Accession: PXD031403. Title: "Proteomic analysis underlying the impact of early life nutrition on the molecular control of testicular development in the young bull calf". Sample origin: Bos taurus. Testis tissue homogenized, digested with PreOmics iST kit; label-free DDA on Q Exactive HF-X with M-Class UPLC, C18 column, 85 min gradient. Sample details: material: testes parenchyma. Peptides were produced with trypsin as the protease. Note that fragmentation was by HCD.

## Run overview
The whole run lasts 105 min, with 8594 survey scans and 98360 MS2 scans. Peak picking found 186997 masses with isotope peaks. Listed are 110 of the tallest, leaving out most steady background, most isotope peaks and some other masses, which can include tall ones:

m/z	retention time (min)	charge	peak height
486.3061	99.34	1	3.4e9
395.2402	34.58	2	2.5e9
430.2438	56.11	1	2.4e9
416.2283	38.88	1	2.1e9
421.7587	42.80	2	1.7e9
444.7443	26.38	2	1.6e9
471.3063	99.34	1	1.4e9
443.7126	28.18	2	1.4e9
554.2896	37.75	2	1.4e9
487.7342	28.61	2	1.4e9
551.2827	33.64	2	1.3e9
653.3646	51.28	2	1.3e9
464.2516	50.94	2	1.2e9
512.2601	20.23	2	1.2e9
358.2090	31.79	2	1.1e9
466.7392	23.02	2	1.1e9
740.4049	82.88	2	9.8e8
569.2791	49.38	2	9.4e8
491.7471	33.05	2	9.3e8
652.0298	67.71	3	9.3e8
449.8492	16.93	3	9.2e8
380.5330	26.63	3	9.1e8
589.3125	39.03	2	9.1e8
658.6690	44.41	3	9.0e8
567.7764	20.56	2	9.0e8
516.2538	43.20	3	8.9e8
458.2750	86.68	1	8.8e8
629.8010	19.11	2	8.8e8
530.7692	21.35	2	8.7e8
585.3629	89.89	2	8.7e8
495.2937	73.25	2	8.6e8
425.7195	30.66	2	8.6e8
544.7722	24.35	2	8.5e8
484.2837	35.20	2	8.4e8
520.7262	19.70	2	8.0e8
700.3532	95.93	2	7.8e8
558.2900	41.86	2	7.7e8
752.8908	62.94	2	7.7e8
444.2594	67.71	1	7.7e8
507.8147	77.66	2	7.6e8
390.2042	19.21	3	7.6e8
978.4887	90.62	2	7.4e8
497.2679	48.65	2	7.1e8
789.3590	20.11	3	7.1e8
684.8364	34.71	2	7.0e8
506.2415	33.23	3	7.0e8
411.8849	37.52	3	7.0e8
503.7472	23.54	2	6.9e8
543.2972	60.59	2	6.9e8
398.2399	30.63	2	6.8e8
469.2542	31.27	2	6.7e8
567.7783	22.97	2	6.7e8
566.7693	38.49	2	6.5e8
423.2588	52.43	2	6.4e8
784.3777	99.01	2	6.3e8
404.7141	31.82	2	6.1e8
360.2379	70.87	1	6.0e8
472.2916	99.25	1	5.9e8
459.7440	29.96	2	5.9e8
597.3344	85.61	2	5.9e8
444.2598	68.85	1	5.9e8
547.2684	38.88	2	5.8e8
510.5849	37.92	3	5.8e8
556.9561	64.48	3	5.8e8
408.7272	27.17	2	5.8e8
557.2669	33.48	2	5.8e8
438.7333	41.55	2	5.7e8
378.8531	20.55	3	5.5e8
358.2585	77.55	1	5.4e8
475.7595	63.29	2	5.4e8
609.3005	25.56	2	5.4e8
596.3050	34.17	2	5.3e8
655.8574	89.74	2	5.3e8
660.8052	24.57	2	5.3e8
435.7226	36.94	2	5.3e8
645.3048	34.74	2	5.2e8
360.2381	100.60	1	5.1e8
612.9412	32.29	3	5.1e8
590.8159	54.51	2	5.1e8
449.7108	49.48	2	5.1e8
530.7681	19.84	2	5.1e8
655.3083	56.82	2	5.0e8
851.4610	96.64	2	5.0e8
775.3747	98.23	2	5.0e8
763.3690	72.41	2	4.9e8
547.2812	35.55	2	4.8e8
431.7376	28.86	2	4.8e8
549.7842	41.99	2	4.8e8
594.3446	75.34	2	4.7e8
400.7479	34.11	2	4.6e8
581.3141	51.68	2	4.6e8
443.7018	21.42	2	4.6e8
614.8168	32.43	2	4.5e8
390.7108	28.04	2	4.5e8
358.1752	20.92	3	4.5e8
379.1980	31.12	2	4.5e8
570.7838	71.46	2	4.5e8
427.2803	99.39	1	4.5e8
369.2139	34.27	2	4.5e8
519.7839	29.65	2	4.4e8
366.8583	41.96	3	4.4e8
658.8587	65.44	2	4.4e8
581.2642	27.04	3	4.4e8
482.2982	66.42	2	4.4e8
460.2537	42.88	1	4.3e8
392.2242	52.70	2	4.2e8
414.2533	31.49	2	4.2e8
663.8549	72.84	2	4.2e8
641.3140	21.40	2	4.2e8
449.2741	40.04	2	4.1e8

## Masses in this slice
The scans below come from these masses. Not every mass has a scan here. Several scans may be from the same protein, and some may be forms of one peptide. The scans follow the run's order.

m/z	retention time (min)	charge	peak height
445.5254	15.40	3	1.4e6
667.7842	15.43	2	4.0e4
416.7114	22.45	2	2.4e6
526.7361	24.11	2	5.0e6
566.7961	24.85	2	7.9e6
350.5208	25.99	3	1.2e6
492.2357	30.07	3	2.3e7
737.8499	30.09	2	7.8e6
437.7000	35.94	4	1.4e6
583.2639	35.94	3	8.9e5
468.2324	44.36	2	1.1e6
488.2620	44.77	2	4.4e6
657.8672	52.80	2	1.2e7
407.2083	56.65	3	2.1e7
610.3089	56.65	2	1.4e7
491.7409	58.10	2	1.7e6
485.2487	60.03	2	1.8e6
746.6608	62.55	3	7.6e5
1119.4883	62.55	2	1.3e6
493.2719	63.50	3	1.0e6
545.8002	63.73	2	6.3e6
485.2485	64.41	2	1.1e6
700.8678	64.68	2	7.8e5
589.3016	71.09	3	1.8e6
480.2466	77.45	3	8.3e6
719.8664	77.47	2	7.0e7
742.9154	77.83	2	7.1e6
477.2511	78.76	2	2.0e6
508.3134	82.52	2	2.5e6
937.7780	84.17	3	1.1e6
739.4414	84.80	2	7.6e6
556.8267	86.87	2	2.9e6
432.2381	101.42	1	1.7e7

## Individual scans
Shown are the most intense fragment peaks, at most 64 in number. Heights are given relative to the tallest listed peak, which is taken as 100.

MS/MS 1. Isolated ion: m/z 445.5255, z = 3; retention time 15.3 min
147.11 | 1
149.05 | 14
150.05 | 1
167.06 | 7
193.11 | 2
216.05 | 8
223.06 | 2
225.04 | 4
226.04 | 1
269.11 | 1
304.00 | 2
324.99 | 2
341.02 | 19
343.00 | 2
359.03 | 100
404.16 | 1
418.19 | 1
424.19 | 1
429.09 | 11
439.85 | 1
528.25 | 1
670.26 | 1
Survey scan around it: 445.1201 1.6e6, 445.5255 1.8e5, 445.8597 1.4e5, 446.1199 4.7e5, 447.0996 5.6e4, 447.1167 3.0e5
Best match: HMETGNHYAM[+15.9949]K
Conf.: fairly confident, 90%
From: cAMP-dependent protein kinase catalytic subunit alpha (PRKACA, P00517)
Marked peaks:
147.11	y1+
528.25	y4+
269.11	b2+
670.26	b6+
404.16	b7++
424.19	parent-CH4SO+++
439.85	parent-NH3+++

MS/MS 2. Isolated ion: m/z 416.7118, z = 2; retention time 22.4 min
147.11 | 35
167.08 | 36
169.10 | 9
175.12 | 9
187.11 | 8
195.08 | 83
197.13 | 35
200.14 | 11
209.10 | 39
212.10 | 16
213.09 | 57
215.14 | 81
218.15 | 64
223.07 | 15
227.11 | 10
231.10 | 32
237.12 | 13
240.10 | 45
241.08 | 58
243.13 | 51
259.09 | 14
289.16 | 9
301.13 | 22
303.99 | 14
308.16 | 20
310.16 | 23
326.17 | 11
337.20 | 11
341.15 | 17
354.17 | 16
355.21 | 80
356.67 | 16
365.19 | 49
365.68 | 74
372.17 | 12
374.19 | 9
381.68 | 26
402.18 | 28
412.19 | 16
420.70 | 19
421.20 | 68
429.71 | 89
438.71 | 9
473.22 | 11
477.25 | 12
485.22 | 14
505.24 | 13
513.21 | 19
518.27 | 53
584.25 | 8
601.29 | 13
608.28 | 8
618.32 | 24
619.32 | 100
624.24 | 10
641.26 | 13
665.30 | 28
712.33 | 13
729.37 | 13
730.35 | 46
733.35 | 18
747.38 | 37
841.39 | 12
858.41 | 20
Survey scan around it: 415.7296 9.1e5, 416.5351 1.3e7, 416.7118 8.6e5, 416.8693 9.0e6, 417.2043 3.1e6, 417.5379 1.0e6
Best match: VDLNTDR
Conf.: leaning, 75%
From: 45 kDa calcium-binding protein (SDF4, Q3ZBZ1), if the peptide is right
Marked peaks:
175.12	y1+
505.24	y4+
618.32	y5+
733.35	y6+
601.29	y5-NH3+
187.11	a2+
Another precursor seems to contribute: EELEQTYHAK/3 at m/z 416.53, with y1+ 147.11, y2+ 218.15, b2+ 259.09, y3+ 355.21, y4+ 518.27, y5+ 619.32, y6+ 747.38

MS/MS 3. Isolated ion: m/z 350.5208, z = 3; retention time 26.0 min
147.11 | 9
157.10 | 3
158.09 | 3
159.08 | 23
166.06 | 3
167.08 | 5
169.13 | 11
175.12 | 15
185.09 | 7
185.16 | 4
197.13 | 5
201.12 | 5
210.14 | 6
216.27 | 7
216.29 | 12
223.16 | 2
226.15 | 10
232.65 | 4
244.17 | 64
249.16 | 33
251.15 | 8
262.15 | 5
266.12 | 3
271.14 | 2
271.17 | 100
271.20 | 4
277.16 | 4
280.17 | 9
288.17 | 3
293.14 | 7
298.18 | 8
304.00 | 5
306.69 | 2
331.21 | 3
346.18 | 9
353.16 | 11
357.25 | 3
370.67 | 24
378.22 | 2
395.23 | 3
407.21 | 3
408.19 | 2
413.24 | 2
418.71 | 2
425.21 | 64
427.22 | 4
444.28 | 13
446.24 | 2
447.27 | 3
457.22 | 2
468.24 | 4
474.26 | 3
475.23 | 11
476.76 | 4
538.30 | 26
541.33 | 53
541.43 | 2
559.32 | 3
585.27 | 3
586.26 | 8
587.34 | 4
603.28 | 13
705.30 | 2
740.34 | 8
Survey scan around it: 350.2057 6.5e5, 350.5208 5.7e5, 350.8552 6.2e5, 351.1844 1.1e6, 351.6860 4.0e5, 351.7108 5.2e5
Best match: PVIHQEGNR
Conf.: confident, 99%
From: AH receptor-interacting protein (AIP, Q7YRC1)
Marked peaks:
175.12	y1+
346.18	y3+
475.23	y4+
603.28	y5+
740.34	y6+
370.67	y6++
427.22	y7++
476.76	y8++
197.13	b2+
447.27	b4+
288.17	b5++
158.09	y1-NH3+
457.22	y4-H2O+
585.27	y5-H2O+
586.26	y5-NH3+
293.14	y5-H2O++
418.71	y7-NH3++
468.24	y8-NH3++
169.13	a2+

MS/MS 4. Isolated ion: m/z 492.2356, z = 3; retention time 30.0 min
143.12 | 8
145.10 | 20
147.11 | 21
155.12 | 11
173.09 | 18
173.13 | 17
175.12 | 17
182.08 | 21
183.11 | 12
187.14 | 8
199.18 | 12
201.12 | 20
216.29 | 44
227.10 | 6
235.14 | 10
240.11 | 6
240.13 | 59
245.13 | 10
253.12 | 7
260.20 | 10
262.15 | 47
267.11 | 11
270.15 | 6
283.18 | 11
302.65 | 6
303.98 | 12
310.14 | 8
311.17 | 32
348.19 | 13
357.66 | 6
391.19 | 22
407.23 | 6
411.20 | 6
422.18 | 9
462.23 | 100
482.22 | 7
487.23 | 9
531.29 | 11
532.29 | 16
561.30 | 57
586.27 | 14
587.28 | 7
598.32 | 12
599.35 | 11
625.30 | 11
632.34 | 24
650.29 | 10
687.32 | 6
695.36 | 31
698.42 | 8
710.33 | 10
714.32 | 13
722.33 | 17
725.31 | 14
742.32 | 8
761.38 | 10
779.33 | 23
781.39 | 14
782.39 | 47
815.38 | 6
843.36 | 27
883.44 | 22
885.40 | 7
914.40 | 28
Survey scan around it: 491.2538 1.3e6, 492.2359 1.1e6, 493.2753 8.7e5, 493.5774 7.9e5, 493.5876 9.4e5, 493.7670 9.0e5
Best match: TAEHFQEAVAESR
Conf.: confident, 99%
From: 45 kDa calcium-binding protein (SDF4, Q3ZBZ1)
Marked peaks:
175.12	y1+
262.15	y2+
391.19	y3+
462.23	y4+
561.30	y5+
632.34	y6+
761.38	y7+
587.28	y10++
687.32	y12++
173.09	b2+
586.27	b5+
714.32	b6+
357.66	b6++
843.36	b7+
422.18	b7++
914.40	b8+
245.13	y2-NH3+
145.10	a2+

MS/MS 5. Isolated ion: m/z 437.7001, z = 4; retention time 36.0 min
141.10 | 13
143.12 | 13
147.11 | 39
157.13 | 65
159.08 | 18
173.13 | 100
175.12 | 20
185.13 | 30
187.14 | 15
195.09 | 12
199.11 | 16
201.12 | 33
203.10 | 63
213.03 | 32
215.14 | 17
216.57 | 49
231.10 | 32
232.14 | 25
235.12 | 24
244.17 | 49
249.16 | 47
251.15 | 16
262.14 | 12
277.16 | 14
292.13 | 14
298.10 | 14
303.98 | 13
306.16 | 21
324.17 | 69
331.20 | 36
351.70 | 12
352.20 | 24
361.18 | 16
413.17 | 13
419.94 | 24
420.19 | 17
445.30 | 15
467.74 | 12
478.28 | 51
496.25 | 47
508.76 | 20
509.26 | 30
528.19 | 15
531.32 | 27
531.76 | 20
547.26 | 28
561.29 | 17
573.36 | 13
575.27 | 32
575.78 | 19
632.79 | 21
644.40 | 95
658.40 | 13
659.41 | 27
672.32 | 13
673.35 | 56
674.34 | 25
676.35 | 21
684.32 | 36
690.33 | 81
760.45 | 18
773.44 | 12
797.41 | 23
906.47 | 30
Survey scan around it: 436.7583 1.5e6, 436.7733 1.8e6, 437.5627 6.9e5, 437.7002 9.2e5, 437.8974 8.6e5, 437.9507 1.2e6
Best match: APEDADSAGHLHWEGR
Conf.: confident, 99%
From: Antigen peptide transporter 1 (TAP1, A6QPZ6)
Marked peaks:
175.12	y1+
232.14	y2+
361.18	y3+
547.26	y4+
684.32	y5+
797.41	y6+
467.74	y7++
496.25	y8++
531.76	y9++
632.79	y11++
419.94	y15++++
413.17	b4+
141.10	a2+
420.19	y15++++ 13C

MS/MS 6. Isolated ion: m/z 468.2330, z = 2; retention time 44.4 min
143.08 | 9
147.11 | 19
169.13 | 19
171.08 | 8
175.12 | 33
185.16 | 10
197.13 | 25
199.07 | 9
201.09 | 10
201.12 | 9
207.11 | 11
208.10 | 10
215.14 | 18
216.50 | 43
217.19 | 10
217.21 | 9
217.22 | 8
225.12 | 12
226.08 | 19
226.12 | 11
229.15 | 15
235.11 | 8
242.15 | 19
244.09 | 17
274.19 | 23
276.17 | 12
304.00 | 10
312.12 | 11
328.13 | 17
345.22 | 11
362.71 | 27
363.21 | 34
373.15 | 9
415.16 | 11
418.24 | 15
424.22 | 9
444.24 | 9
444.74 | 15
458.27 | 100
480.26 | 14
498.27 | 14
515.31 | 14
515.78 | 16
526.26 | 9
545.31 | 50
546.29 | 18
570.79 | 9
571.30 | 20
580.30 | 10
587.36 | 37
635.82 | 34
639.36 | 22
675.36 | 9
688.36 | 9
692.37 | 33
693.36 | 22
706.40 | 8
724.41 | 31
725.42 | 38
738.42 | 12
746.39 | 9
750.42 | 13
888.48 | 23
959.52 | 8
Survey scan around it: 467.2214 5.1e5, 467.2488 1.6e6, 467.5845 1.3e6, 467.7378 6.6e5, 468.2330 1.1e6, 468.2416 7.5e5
Best match: ENFEAVAR
Conf.: confident, 98%
From: Kelch like family member 30 (KLHL30, A0A3Q1MKA4)
Marked peaks:
175.12	y1+
345.22	y3+
545.31	y5+
692.37	y6+
244.09	b2+
226.08	b2-H2O+
373.15	b3-H2O+

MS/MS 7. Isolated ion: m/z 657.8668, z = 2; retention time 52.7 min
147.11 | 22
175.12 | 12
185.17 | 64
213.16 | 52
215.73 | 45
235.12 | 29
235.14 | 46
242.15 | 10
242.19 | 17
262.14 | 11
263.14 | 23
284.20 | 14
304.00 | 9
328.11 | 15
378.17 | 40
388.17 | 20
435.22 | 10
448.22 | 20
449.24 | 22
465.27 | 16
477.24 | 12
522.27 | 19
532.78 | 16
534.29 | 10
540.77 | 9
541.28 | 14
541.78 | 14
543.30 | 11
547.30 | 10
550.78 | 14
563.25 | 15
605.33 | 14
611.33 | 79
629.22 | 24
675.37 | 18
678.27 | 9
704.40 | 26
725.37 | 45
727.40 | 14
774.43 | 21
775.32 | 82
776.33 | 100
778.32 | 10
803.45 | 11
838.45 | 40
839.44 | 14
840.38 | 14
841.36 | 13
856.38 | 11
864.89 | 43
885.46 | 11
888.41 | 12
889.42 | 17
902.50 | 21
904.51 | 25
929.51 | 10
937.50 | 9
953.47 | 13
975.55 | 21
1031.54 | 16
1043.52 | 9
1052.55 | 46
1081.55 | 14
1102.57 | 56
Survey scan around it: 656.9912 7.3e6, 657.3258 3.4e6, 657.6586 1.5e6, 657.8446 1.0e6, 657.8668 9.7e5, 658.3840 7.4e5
Best match: VLAEQVQESLAK
Conf.: confident, 99%
From: Antigen peptide transporter 1 (TAP1, A6QPZ6)
Marked peaks:
147.11	y1+
547.30	y5+
675.37	y6+
774.43	y7+
902.50	y8+
1031.54	y9+
1102.57	y10+
213.16	b2+
284.20	b3+
885.46	y8-NH3+
185.17	a2+
Another precursor seems to contribute: IKPHLM[+15.9949]SQELPDDWDK/3 at m/z 656.66, with b2+ 242.19, y2+ 262.14, y3+ 448.22, y4+ 563.25, y5+ 678.27, y6+ 775.32, y7+ 888.41

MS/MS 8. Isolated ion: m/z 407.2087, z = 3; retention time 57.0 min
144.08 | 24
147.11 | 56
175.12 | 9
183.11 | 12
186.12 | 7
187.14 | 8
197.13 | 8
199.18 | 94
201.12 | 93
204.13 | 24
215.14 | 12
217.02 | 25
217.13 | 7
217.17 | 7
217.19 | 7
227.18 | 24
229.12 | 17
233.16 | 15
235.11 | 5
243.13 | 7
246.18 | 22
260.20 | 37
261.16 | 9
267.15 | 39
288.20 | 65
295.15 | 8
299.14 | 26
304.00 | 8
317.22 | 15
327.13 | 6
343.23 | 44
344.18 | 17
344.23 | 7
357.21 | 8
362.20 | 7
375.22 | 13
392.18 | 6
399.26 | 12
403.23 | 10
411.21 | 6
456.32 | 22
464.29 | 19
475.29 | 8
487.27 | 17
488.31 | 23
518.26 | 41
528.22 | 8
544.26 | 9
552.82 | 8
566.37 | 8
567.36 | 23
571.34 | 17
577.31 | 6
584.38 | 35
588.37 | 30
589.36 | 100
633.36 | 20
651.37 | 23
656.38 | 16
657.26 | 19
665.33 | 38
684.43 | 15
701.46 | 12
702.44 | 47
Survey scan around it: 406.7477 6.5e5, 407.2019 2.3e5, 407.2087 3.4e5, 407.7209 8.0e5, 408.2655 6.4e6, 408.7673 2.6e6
Best match: DFHQEVFLGK
Conf.: fairly confident, 90%
From: 45 kDa calcium-binding protein (SDF4, Q3ZBZ1)
Marked peaks:
147.11	y1+
204.13	y2+
317.22	y3+
464.29	y4+
528.22	b4+
657.26	b5+
186.12	y2-H2O+
235.11	a2+

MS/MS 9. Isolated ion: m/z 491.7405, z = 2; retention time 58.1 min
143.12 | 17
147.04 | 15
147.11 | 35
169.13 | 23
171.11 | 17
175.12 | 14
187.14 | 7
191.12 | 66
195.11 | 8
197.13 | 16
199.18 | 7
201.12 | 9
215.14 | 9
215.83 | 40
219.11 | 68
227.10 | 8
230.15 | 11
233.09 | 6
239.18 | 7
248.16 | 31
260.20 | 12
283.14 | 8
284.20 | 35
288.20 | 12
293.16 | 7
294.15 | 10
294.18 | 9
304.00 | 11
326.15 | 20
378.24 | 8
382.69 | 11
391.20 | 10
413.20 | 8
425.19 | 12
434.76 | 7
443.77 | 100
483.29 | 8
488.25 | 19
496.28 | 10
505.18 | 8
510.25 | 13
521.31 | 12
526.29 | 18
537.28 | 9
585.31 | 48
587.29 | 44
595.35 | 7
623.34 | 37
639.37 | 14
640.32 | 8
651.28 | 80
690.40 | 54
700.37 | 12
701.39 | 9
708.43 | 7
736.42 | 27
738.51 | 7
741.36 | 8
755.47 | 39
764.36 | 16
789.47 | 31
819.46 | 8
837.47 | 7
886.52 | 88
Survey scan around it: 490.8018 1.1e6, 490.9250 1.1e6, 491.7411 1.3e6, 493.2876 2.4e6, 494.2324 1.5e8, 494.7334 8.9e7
Best match: AFLPEMM[+15.9949]K
Conf.: fairly confident, 85%
Lower-ranked matches: AFLPEM[+15.9949]MK [doubtful, 15%]
Localization is not certain.
From: Estradiol 17-beta-dehydrogenase 11 (HSD17B11, Q2KIS5)
Marked peaks (best match):
147.11	y1+
294.15	y2+
425.19	y3+
651.28	y5+
326.15	y5++
764.36	y6+
382.69	y6++
219.11	b2+
230.15	y2-CH4SO+
587.29	y5-CH4SO+
700.37	y6-CH4SO+
191.12	a2+
505.18	PEMM[+15.9949] internal

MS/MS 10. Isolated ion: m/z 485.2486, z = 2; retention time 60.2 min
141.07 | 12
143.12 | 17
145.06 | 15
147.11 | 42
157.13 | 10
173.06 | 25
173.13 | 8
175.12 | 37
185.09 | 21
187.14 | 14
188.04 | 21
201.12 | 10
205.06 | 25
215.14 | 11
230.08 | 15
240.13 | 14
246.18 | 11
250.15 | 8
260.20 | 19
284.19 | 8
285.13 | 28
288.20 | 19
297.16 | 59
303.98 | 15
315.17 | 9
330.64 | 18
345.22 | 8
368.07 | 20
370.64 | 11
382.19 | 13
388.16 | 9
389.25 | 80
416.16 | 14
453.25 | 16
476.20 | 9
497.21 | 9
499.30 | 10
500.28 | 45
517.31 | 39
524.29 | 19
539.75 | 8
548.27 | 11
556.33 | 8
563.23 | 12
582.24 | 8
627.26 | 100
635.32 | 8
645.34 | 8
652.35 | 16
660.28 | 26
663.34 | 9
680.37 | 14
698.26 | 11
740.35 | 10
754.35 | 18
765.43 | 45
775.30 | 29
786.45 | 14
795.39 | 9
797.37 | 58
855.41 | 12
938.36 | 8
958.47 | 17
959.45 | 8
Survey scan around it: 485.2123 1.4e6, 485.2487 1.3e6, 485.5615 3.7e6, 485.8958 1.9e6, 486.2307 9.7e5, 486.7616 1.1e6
Best match: GM[+15.9949]LQFMVK
Conf.: fairly confident, 90%
From: 45 kDa calcium-binding protein (SDF4, Q3ZBZ1)
Marked peaks:
147.11	y1+
246.18	y2+
524.29	y4+
652.35	y5+
765.43	y6+
205.06	b2+
635.32	y5-NH3+
141.07	b2-CH4SO+
Another precursor seems to contribute: DPFHYDYQTLR/3 at m/z 485.56, with y1+ 175.12, y2+ 288.20, y3+ 389.25, b4+ 497.21, y4+ 517.31, b5+ 660.28, y5+ 680.37, b6+ 775.30, y6+ 795.39, y7+ 958.47

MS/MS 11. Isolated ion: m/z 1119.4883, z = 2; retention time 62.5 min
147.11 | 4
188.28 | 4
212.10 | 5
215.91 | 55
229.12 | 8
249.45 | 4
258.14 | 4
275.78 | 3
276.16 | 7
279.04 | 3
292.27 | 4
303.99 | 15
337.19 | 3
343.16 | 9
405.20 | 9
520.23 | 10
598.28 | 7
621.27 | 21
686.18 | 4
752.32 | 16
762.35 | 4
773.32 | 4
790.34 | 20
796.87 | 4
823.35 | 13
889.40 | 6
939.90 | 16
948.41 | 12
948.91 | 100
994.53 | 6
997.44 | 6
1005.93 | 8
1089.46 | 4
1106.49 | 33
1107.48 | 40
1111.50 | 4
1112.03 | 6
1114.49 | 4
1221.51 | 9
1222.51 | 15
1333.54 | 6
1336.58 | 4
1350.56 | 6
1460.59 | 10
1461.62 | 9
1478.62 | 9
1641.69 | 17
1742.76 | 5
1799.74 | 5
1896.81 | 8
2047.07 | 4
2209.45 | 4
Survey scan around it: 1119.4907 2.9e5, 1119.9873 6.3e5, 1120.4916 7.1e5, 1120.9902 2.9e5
Best match: VENPGTYQQDPWAMTDEEK
Conf.: confident, 99%
From: AH receptor-interacting protein (AIP, Q7YRC1)
Marked peaks:
147.11	y1+
276.16	y2+
405.20	y3+
520.23	y4+
621.27	y5+
752.32	y6+
823.35	y7+
1106.49	y9+
1221.51	y10+
948.41	y16++
229.12	b2+
343.16	b3+
598.28	b6+
889.40	b8+
258.14	y2-H2O+
1089.46	y9-NH3+
1460.59	y12-NH3+
939.90	y16-NH3++
1114.49	b10-H2O+
1107.48	y9+ 13C

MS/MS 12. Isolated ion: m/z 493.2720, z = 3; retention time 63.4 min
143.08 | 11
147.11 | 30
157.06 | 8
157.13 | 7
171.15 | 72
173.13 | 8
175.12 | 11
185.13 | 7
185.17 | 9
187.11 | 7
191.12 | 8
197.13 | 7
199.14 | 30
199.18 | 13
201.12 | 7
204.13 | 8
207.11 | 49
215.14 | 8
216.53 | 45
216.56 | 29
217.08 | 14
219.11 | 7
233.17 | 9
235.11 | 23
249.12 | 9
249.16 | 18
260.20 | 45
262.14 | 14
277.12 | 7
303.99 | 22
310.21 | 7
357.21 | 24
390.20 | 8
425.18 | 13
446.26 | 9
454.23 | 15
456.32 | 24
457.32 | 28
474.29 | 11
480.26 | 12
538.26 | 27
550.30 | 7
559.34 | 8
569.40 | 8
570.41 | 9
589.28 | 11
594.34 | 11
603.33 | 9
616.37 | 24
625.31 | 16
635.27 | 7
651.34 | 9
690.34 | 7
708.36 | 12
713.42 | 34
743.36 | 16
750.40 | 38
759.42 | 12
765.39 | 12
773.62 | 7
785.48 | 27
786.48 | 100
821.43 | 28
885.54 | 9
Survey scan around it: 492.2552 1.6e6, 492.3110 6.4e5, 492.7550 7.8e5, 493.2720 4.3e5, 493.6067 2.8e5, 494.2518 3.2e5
Best match: GTHELINPGIADLK
Conf.: confident, 99%
From: G protein subunit beta 1 like (GNB1L, A0AAA9TK64)
Marked peaks:
147.11	y1+
260.20	y2+
446.26	y4+
559.34	y5+
616.37	y6+
713.42	y7+
357.21	y7++
425.18	b4+
538.26	b5+
651.34	b6+
765.39	b7+
454.23	PGIAD internal

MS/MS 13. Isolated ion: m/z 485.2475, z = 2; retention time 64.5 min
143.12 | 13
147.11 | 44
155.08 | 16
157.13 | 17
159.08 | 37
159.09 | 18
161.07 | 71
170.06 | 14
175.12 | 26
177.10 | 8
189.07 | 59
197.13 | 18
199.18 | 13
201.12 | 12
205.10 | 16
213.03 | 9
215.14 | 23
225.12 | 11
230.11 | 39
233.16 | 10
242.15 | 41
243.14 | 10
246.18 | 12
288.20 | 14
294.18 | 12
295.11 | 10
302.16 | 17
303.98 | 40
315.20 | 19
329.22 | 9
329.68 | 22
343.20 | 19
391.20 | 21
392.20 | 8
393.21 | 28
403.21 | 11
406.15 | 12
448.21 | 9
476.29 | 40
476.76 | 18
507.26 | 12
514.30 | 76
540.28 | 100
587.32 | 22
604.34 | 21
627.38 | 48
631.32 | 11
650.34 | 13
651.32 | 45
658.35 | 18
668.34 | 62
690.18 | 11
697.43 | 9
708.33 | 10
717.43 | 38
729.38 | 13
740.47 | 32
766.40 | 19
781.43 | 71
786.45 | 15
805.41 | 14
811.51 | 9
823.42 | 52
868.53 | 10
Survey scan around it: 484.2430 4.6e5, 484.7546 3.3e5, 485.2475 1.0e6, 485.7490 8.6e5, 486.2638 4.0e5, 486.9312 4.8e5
Best match: GMLQFM[+15.9949]VK
Conf.: confident, 99%
From: 45 kDa calcium-binding protein (SDF4, Q3ZBZ1)
Marked peaks:
147.11	y1+
246.18	y2+
393.21	y3+
540.28	y4+
668.34	y5+
781.43	y6+
189.07	b2+
302.16	b3+
329.22	y3-CH4SO+
604.34	y5-CH4SO+
651.32	y5-NH3+
717.43	y6-CH4SO+
161.07	a2+

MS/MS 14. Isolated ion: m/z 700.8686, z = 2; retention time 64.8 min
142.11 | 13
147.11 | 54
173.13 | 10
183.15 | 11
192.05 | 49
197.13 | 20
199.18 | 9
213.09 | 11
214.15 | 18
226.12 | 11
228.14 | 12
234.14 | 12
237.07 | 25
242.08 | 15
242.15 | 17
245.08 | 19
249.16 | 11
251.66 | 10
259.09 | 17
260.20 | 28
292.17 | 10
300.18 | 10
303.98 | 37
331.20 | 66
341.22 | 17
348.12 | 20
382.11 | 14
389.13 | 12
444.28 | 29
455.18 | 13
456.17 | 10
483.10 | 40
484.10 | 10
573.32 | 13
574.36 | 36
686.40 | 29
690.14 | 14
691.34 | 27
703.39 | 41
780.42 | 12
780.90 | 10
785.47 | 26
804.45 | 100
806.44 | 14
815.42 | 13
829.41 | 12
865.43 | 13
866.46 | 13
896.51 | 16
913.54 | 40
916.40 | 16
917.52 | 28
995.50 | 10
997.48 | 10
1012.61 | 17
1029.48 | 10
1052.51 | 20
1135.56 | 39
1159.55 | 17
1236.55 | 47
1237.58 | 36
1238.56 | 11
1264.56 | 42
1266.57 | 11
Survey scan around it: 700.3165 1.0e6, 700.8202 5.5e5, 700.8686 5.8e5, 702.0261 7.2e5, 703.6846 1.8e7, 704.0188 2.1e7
Best match: GSDEVQVLELPSK
Conf.: confident, 99%
From: G protein subunit beta 1 like (GNB1L, A0AAA9TK64)
Marked peaks:
147.11	y1+
234.14	y2+
331.20	y3+
444.28	y4+
573.32	y5+
686.40	y6+
785.47	y7+
913.54	y8+
1012.61	y9+
389.13	b4+
896.51	y8-NH3+
242.08	b3-H2O+
1052.51	b10-H2O+
1237.58	b12-NH3+
341.22	QVL internal

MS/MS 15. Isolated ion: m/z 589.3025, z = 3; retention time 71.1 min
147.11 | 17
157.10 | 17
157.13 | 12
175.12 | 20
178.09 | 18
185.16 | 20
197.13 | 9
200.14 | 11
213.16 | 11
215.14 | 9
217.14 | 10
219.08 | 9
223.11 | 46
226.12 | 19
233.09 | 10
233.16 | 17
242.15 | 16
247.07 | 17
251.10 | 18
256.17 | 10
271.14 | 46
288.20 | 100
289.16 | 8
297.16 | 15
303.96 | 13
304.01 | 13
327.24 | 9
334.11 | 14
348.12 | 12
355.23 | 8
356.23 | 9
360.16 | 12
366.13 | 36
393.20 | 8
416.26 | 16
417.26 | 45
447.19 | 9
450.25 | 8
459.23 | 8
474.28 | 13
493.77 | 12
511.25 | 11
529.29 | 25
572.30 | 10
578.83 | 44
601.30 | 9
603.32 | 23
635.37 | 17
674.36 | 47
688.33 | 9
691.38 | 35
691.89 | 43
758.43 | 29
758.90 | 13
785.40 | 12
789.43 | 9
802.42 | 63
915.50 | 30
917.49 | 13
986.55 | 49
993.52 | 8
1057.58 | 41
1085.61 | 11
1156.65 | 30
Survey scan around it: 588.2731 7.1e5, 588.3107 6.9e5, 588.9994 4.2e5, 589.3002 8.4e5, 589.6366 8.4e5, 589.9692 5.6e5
Best match: YSDMIVAAIQAEK[+57.0215]NR
Conf.: leaning, 75%
From: Histone H1.0 (H1-0, Q0IIJ2), if the peptide is right
Marked peaks:
175.12	y1+
289.16	y2+
474.28	y3+
603.32	y4+
674.36	y5+
802.42	y6+
915.50	y7+
986.55	y8+
493.77	y8++
1057.58	y9+
529.29	y9++
1156.65	y10+
578.83	y10++
635.37	y11++
251.10	b2+
366.13	b3+
785.40	y6-NH3+
393.20	y6-NH3++
691.89	y12-H2O++
233.09	b2-H2O+
348.12	b3-H2O+
223.11	a2+
185.16	IV-CO internal
213.16	IV internal
219.08	DM-CO internal
242.15	IQ internal
247.07	DM internal
256.17	AAI internal
334.11	SDM internal
355.23	IVAA internal
360.16	DMI internal
447.19	SDMI internal
459.23	DMIV internal

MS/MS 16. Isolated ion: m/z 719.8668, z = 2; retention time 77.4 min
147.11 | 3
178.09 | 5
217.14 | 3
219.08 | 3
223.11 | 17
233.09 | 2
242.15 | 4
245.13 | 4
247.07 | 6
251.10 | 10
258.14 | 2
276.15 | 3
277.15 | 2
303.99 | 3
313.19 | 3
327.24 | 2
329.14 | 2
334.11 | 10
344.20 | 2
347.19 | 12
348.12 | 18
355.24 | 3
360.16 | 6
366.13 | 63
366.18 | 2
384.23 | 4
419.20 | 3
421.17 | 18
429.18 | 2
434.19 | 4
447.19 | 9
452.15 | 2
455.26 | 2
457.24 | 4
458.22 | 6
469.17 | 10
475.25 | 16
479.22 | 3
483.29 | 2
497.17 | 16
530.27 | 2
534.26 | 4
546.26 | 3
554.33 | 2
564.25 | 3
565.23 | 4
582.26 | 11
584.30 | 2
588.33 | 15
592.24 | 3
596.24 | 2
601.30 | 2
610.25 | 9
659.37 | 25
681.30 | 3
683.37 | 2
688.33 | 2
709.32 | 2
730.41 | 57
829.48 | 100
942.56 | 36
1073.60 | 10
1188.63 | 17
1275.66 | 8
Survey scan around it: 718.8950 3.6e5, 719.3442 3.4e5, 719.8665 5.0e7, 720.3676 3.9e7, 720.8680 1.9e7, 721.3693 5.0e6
Best match: YSDMIVAAIQAEK
Conf.: confident, 99%
From: Histone H1.0 (H1-0, Q0IIJ2)
Marked peaks:
147.11	y1+
276.15	y2+
347.19	y3+
475.25	y4+
588.33	y5+
659.37	y6+
730.41	y7+
829.48	y8+
942.56	y9+
1073.60	y10+
1188.63	y11+
1275.66	y12+
251.10	b2+
366.13	b3+
497.17	b4+
610.25	b5+
709.32	b6+
258.14	y2-H2O+
457.24	y4-H2O+
458.22	y4-NH3+
233.09	b2-H2O+
348.12	b3-H2O+
592.24	b5-H2O+
223.11	a2+
469.17	a4+
582.26	a5+
217.14	MI-CO internal
219.08	DM-CO internal
242.15	IQ internal
245.13	MI internal
247.07	DM internal
313.19	AIQ internal
329.14	QAE internal
334.11	SDM internal
344.20	MIV internal
355.24	IVAA internal
360.16	DMI internal
384.23	AAIQ internal
447.19	SDMI internal

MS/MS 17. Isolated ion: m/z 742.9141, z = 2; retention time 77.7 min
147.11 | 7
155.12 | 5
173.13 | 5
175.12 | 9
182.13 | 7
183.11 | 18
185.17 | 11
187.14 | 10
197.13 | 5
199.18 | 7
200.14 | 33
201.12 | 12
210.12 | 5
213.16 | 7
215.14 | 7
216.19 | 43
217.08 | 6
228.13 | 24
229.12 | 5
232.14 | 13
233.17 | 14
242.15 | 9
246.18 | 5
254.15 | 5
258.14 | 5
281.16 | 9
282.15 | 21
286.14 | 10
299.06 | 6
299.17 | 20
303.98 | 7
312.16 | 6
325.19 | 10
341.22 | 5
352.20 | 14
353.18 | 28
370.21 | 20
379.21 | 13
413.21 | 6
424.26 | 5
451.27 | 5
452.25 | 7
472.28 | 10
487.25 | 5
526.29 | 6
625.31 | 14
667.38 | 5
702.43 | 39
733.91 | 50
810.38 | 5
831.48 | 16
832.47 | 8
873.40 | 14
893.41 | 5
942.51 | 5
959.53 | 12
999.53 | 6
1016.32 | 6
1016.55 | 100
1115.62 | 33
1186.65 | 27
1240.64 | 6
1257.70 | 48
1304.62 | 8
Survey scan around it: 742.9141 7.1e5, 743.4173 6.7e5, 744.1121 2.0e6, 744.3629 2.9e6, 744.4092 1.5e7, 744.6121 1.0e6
Best match: QVAAVGQEPLLFGR
Conf.: confident, 99%
From: Antigen peptide transporter 1 (TAP1, A6QPZ6)
Marked peaks:
175.12	y1+
232.14	y2+
379.21	y3+
702.43	y6+
959.53	y8+
1016.55	y9+
1115.62	y10+
1186.65	y11+
1257.70	y12+
228.13	b2+
299.17	b3+
370.21	b4+
942.51	y8-NH3+
999.53	y9-NH3+
210.12	b2-H2O+
281.16	b3-H2O+
282.15	b3-NH3+
352.20	b4-H2O+
353.18	b4-NH3+
451.27	b5-H2O+
452.25	b5-NH3+
200.14	a2+
733.91	parent-H2O++
242.15	VAA internal
341.22	VAAV internal

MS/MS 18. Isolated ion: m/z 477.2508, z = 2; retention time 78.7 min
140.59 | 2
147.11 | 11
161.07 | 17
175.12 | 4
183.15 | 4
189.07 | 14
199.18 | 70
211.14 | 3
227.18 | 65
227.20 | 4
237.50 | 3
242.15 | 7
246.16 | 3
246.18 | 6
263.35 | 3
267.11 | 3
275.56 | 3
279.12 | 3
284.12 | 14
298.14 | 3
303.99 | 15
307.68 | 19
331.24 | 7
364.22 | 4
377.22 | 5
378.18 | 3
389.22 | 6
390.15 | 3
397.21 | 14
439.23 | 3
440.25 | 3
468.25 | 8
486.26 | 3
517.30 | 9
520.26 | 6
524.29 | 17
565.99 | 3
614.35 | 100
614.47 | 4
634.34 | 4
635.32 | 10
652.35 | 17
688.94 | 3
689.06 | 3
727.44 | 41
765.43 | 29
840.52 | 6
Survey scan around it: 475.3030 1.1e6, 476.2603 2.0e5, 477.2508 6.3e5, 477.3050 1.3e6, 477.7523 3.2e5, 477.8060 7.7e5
Relative to scan 13, this peptide measures about 15.99 Da lighter. Recurring here: scan 13's b2+, y1+ and y2+. Moved by the same mass: scan 13's y3+ to 377.22, y4+ to 524.29, y5+ to 652.35, y6+ to 765.43.
Best match: GMLQFMVK
Conf.: confident, 99%
From: 45 kDa calcium-binding protein (SDF4, Q3ZBZ1)
Marked peaks:
147.11	y1+
246.18	y2+
377.22	y3+
524.29	y4+
652.35	y5+
765.43	y6+
189.07	b2+
635.32	y5-NH3+
161.07	a2+
468.25	parent-H2O++
378.18	FMV internal
389.22	LQF internal
520.26	MLQF internal

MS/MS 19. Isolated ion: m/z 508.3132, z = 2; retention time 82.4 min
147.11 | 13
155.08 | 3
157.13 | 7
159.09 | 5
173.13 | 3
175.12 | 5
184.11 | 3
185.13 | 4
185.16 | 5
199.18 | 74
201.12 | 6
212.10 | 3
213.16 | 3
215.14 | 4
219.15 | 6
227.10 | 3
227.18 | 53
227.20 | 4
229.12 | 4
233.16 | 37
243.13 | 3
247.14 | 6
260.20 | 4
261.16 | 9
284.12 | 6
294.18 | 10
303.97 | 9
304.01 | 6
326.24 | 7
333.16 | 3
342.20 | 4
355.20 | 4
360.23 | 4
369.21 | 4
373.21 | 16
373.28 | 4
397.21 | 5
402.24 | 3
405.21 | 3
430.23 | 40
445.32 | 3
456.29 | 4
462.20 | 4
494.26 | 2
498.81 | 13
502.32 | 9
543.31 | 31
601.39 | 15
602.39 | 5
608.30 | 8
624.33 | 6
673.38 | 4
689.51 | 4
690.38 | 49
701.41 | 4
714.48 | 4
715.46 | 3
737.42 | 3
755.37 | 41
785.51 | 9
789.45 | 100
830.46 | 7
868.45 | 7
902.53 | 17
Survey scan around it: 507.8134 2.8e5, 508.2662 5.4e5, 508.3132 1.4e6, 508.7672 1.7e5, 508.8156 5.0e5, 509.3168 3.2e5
Best match: LLVFLGPEK
Conf.: confident, 99%
From: Antigen peptide transporter 1 (TAP1, A6QPZ6)
Marked peaks:
147.11	y1+
373.21	y3+
430.23	y4+
543.31	y5+
690.38	y6+
789.45	y7+
902.53	y8+
227.18	b2+
326.24	b3+
355.20	y3-H2O+
199.18	a2+
155.08	GP internal
185.16	LV-CO internal
213.16	LV internal
219.15	VF-CO internal
227.10	PE internal
247.14	VF internal
284.12	GPE internal
360.23	LVF internal
397.21	LGPE internal
Another precursor seems to contribute: FLFNAEFK/2 at m/z 508.27, with b2+ 261.16, y2+ 294.18, y4+ 494.26, y5+ 608.30, y6+ 755.37, y7+ 868.45

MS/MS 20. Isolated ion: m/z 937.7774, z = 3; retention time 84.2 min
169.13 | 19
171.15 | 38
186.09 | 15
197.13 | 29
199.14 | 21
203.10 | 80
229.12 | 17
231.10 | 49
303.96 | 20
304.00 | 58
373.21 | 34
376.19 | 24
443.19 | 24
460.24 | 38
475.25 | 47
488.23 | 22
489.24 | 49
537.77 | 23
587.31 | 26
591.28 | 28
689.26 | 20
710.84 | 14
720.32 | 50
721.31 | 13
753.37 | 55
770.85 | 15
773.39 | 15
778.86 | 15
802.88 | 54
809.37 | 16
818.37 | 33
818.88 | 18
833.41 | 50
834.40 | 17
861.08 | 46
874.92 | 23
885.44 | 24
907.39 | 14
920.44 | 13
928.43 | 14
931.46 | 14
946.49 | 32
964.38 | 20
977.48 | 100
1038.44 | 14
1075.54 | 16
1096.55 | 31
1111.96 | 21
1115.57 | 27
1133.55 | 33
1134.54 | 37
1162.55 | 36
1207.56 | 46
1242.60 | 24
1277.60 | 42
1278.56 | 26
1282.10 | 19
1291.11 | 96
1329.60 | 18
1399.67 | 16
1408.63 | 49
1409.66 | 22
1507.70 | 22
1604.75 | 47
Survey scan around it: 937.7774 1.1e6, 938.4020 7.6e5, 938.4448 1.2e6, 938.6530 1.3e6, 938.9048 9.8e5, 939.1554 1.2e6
Best match: TEPGTATNHQGLPVMDSEILEMSPEK
Conf.: confident, 99%
From: UBX domain-containing protein 7 (UBXN7, F1MUA8)
Marked peaks:
373.21	y3+
460.24	y4+
591.28	y5+
720.32	y6+
833.41	y7+
946.49	y8+
1075.54	y9+
1162.55	y10+
1277.60	y11+
1408.63	y12+
1507.70	y13+
1604.75	y14+
802.88	y14++
1242.60	y23++
1291.11	y24++
861.08	y24+++
231.10	b2+
1207.56	b12+
1282.10	y24-H2O++
203.10	a2+
169.13	PV-CO internal
186.09	QG internal
197.13	PV internal

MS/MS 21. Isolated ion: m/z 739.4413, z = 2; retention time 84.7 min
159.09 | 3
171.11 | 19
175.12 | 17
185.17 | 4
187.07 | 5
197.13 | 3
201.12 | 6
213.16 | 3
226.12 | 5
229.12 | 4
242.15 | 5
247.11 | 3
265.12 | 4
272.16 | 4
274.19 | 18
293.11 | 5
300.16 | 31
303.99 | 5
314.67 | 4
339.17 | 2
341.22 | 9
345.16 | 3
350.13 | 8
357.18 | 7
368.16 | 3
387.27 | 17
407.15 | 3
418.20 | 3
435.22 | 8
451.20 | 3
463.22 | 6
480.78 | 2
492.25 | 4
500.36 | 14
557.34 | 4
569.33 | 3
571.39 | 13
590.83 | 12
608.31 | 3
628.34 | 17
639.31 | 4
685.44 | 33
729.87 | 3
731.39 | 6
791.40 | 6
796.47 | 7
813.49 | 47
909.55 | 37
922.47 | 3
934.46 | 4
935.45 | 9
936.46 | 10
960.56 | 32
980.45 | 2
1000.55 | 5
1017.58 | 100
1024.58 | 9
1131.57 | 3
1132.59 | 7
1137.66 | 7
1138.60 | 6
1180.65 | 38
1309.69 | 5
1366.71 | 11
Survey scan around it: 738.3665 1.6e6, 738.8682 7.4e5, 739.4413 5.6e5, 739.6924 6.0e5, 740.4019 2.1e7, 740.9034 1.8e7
Best match: VLQLDPALAPVVSR
Conf.: fairly confident, 90%
From: a variant or close relative of AH receptor-interacting protein (AIP, Q7YRC1)
Marked peaks:
175.12	y1+
557.34	y5+
909.55	y9+
1024.58	y10+
1137.66	y11+
213.16	b2+
341.22	b3+
569.33	b5+
185.17	a2+
Another precursor seems to contribute: LGEYGFQNALIVR/2 at m/z 740.40, with b2+ 171.11, y2+ 274.19, b3+ 300.16, y3+ 387.27, b4+ 463.22, y4+ 500.36, y5+ 571.39, y6+ 685.44, y7+ 813.49, y8+ 960.56, b9+ 980.45, y9+ 1017.58, y10+ 1180.65, y11+ 1309.69, y12+ 1366.71

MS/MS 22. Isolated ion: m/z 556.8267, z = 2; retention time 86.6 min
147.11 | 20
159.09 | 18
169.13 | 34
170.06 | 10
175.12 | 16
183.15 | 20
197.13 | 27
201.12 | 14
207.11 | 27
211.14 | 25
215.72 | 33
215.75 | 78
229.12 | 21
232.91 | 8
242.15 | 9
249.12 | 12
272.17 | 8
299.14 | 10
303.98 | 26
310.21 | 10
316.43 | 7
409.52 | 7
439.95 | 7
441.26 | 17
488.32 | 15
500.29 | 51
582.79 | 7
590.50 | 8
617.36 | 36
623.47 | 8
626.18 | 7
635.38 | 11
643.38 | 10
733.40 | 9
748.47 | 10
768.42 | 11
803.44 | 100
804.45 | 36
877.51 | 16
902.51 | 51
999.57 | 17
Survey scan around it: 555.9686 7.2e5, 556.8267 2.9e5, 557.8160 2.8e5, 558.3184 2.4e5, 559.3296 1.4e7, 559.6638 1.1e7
Best match: LPVWETIVR
Conf.: confident, 99%
From: AH receptor-interacting protein (AIP, Q7YRC1)
Marked peaks:
175.12	y1+
488.32	y4+
617.36	y5+
803.44	y6+
902.51	y7+
999.57	y8+
500.29	y8++
211.14	b2+
310.21	b3+
183.15	a2+
169.13	PV-CO internal
197.13	PV internal
159.09	immonium W

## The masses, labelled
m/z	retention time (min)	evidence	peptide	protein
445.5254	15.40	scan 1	HMETGNHYAM[+15.9949]K	PRKACA
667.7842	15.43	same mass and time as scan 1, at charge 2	HMETGNHYAM[+15.9949]K	PRKACA
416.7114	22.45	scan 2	VDLNTDR (uncertain)	SDF4, if the peptide is right
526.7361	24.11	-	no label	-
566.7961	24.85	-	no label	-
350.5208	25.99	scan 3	PVIHQEGNR	AIP
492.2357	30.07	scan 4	TAEHFQEAVAESR	SDF4
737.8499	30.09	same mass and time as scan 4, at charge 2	TAEHFQEAVAESR	SDF4
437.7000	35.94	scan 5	APEDADSAGHLHWEGR	TAP1
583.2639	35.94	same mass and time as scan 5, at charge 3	APEDADSAGHLHWEGR	TAP1
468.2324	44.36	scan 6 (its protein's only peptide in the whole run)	ENFEAVAR	KLHL30 (rests on one peptide)
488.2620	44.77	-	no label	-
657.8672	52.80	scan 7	VLAEQVQESLAK	TAP1
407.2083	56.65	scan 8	DFHQEVFLGK	SDF4
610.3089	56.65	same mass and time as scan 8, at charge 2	DFHQEVFLGK	SDF4
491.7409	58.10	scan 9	AFLPEMM[+15.9949]K (site uncertain)	HSD17B11
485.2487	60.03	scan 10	GM[+15.9949]LQFMVK	SDF4
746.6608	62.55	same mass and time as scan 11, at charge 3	VENPGTYQQDPWAMTDEEK	AIP
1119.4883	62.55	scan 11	VENPGTYQQDPWAMTDEEK	AIP
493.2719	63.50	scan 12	GTHELINPGIADLK	GNB1L
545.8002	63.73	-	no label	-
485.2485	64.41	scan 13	GMLQFM[+15.9949]VK	SDF4
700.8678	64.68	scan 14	GSDEVQVLELPSK	GNB1L
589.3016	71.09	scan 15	YSDMIVAAIQAEK[+57.0215]NR (uncertain)	H1-0, if the peptide is right
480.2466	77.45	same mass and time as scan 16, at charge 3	YSDMIVAAIQAEK	H1-0
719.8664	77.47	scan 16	YSDMIVAAIQAEK	H1-0
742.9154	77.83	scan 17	QVAAVGQEPLLFGR	TAP1
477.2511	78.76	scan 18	GMLQFMVK	SDF4
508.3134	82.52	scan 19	LLVFLGPEK	TAP1
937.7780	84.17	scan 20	TEPGTATNHQGLPVMDSEILEMSPEK	UBXN7
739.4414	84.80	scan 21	VLQLDPALAPVVSR	a variant or close relative of AIP
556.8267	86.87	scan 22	LPVWETIVR	AIP
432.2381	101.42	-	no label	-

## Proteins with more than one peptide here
- Scans 3, 11, 21 and 22: 4 peptides of AH receptor-interacting protein (AIP, Q7YRC1) or of its close relatives.
- Scans 4, 8, 10, 13 and 18: 3 peptides of 45 kDa calcium-binding protein (SDF4, Q3ZBZ1). These scans cover residues 69-78, 124-136 and 225-232 of its 355 residues. Scan 2 may belong here too.
- Scans 5, 7, 17 and 19: 4 peptides of Antigen peptide transporter 1 (TAP1, A6QPZ6). These scans cover residues 121-136, 176-184, 351-362 and 580-593 of its 750 residues.
- Scans 12 and 14: 2 peptides of G protein subunit beta 1 like (GNB1L, A0AAA9TK64). These scans cover residues 392-404 and 503-516 of its 583 residues.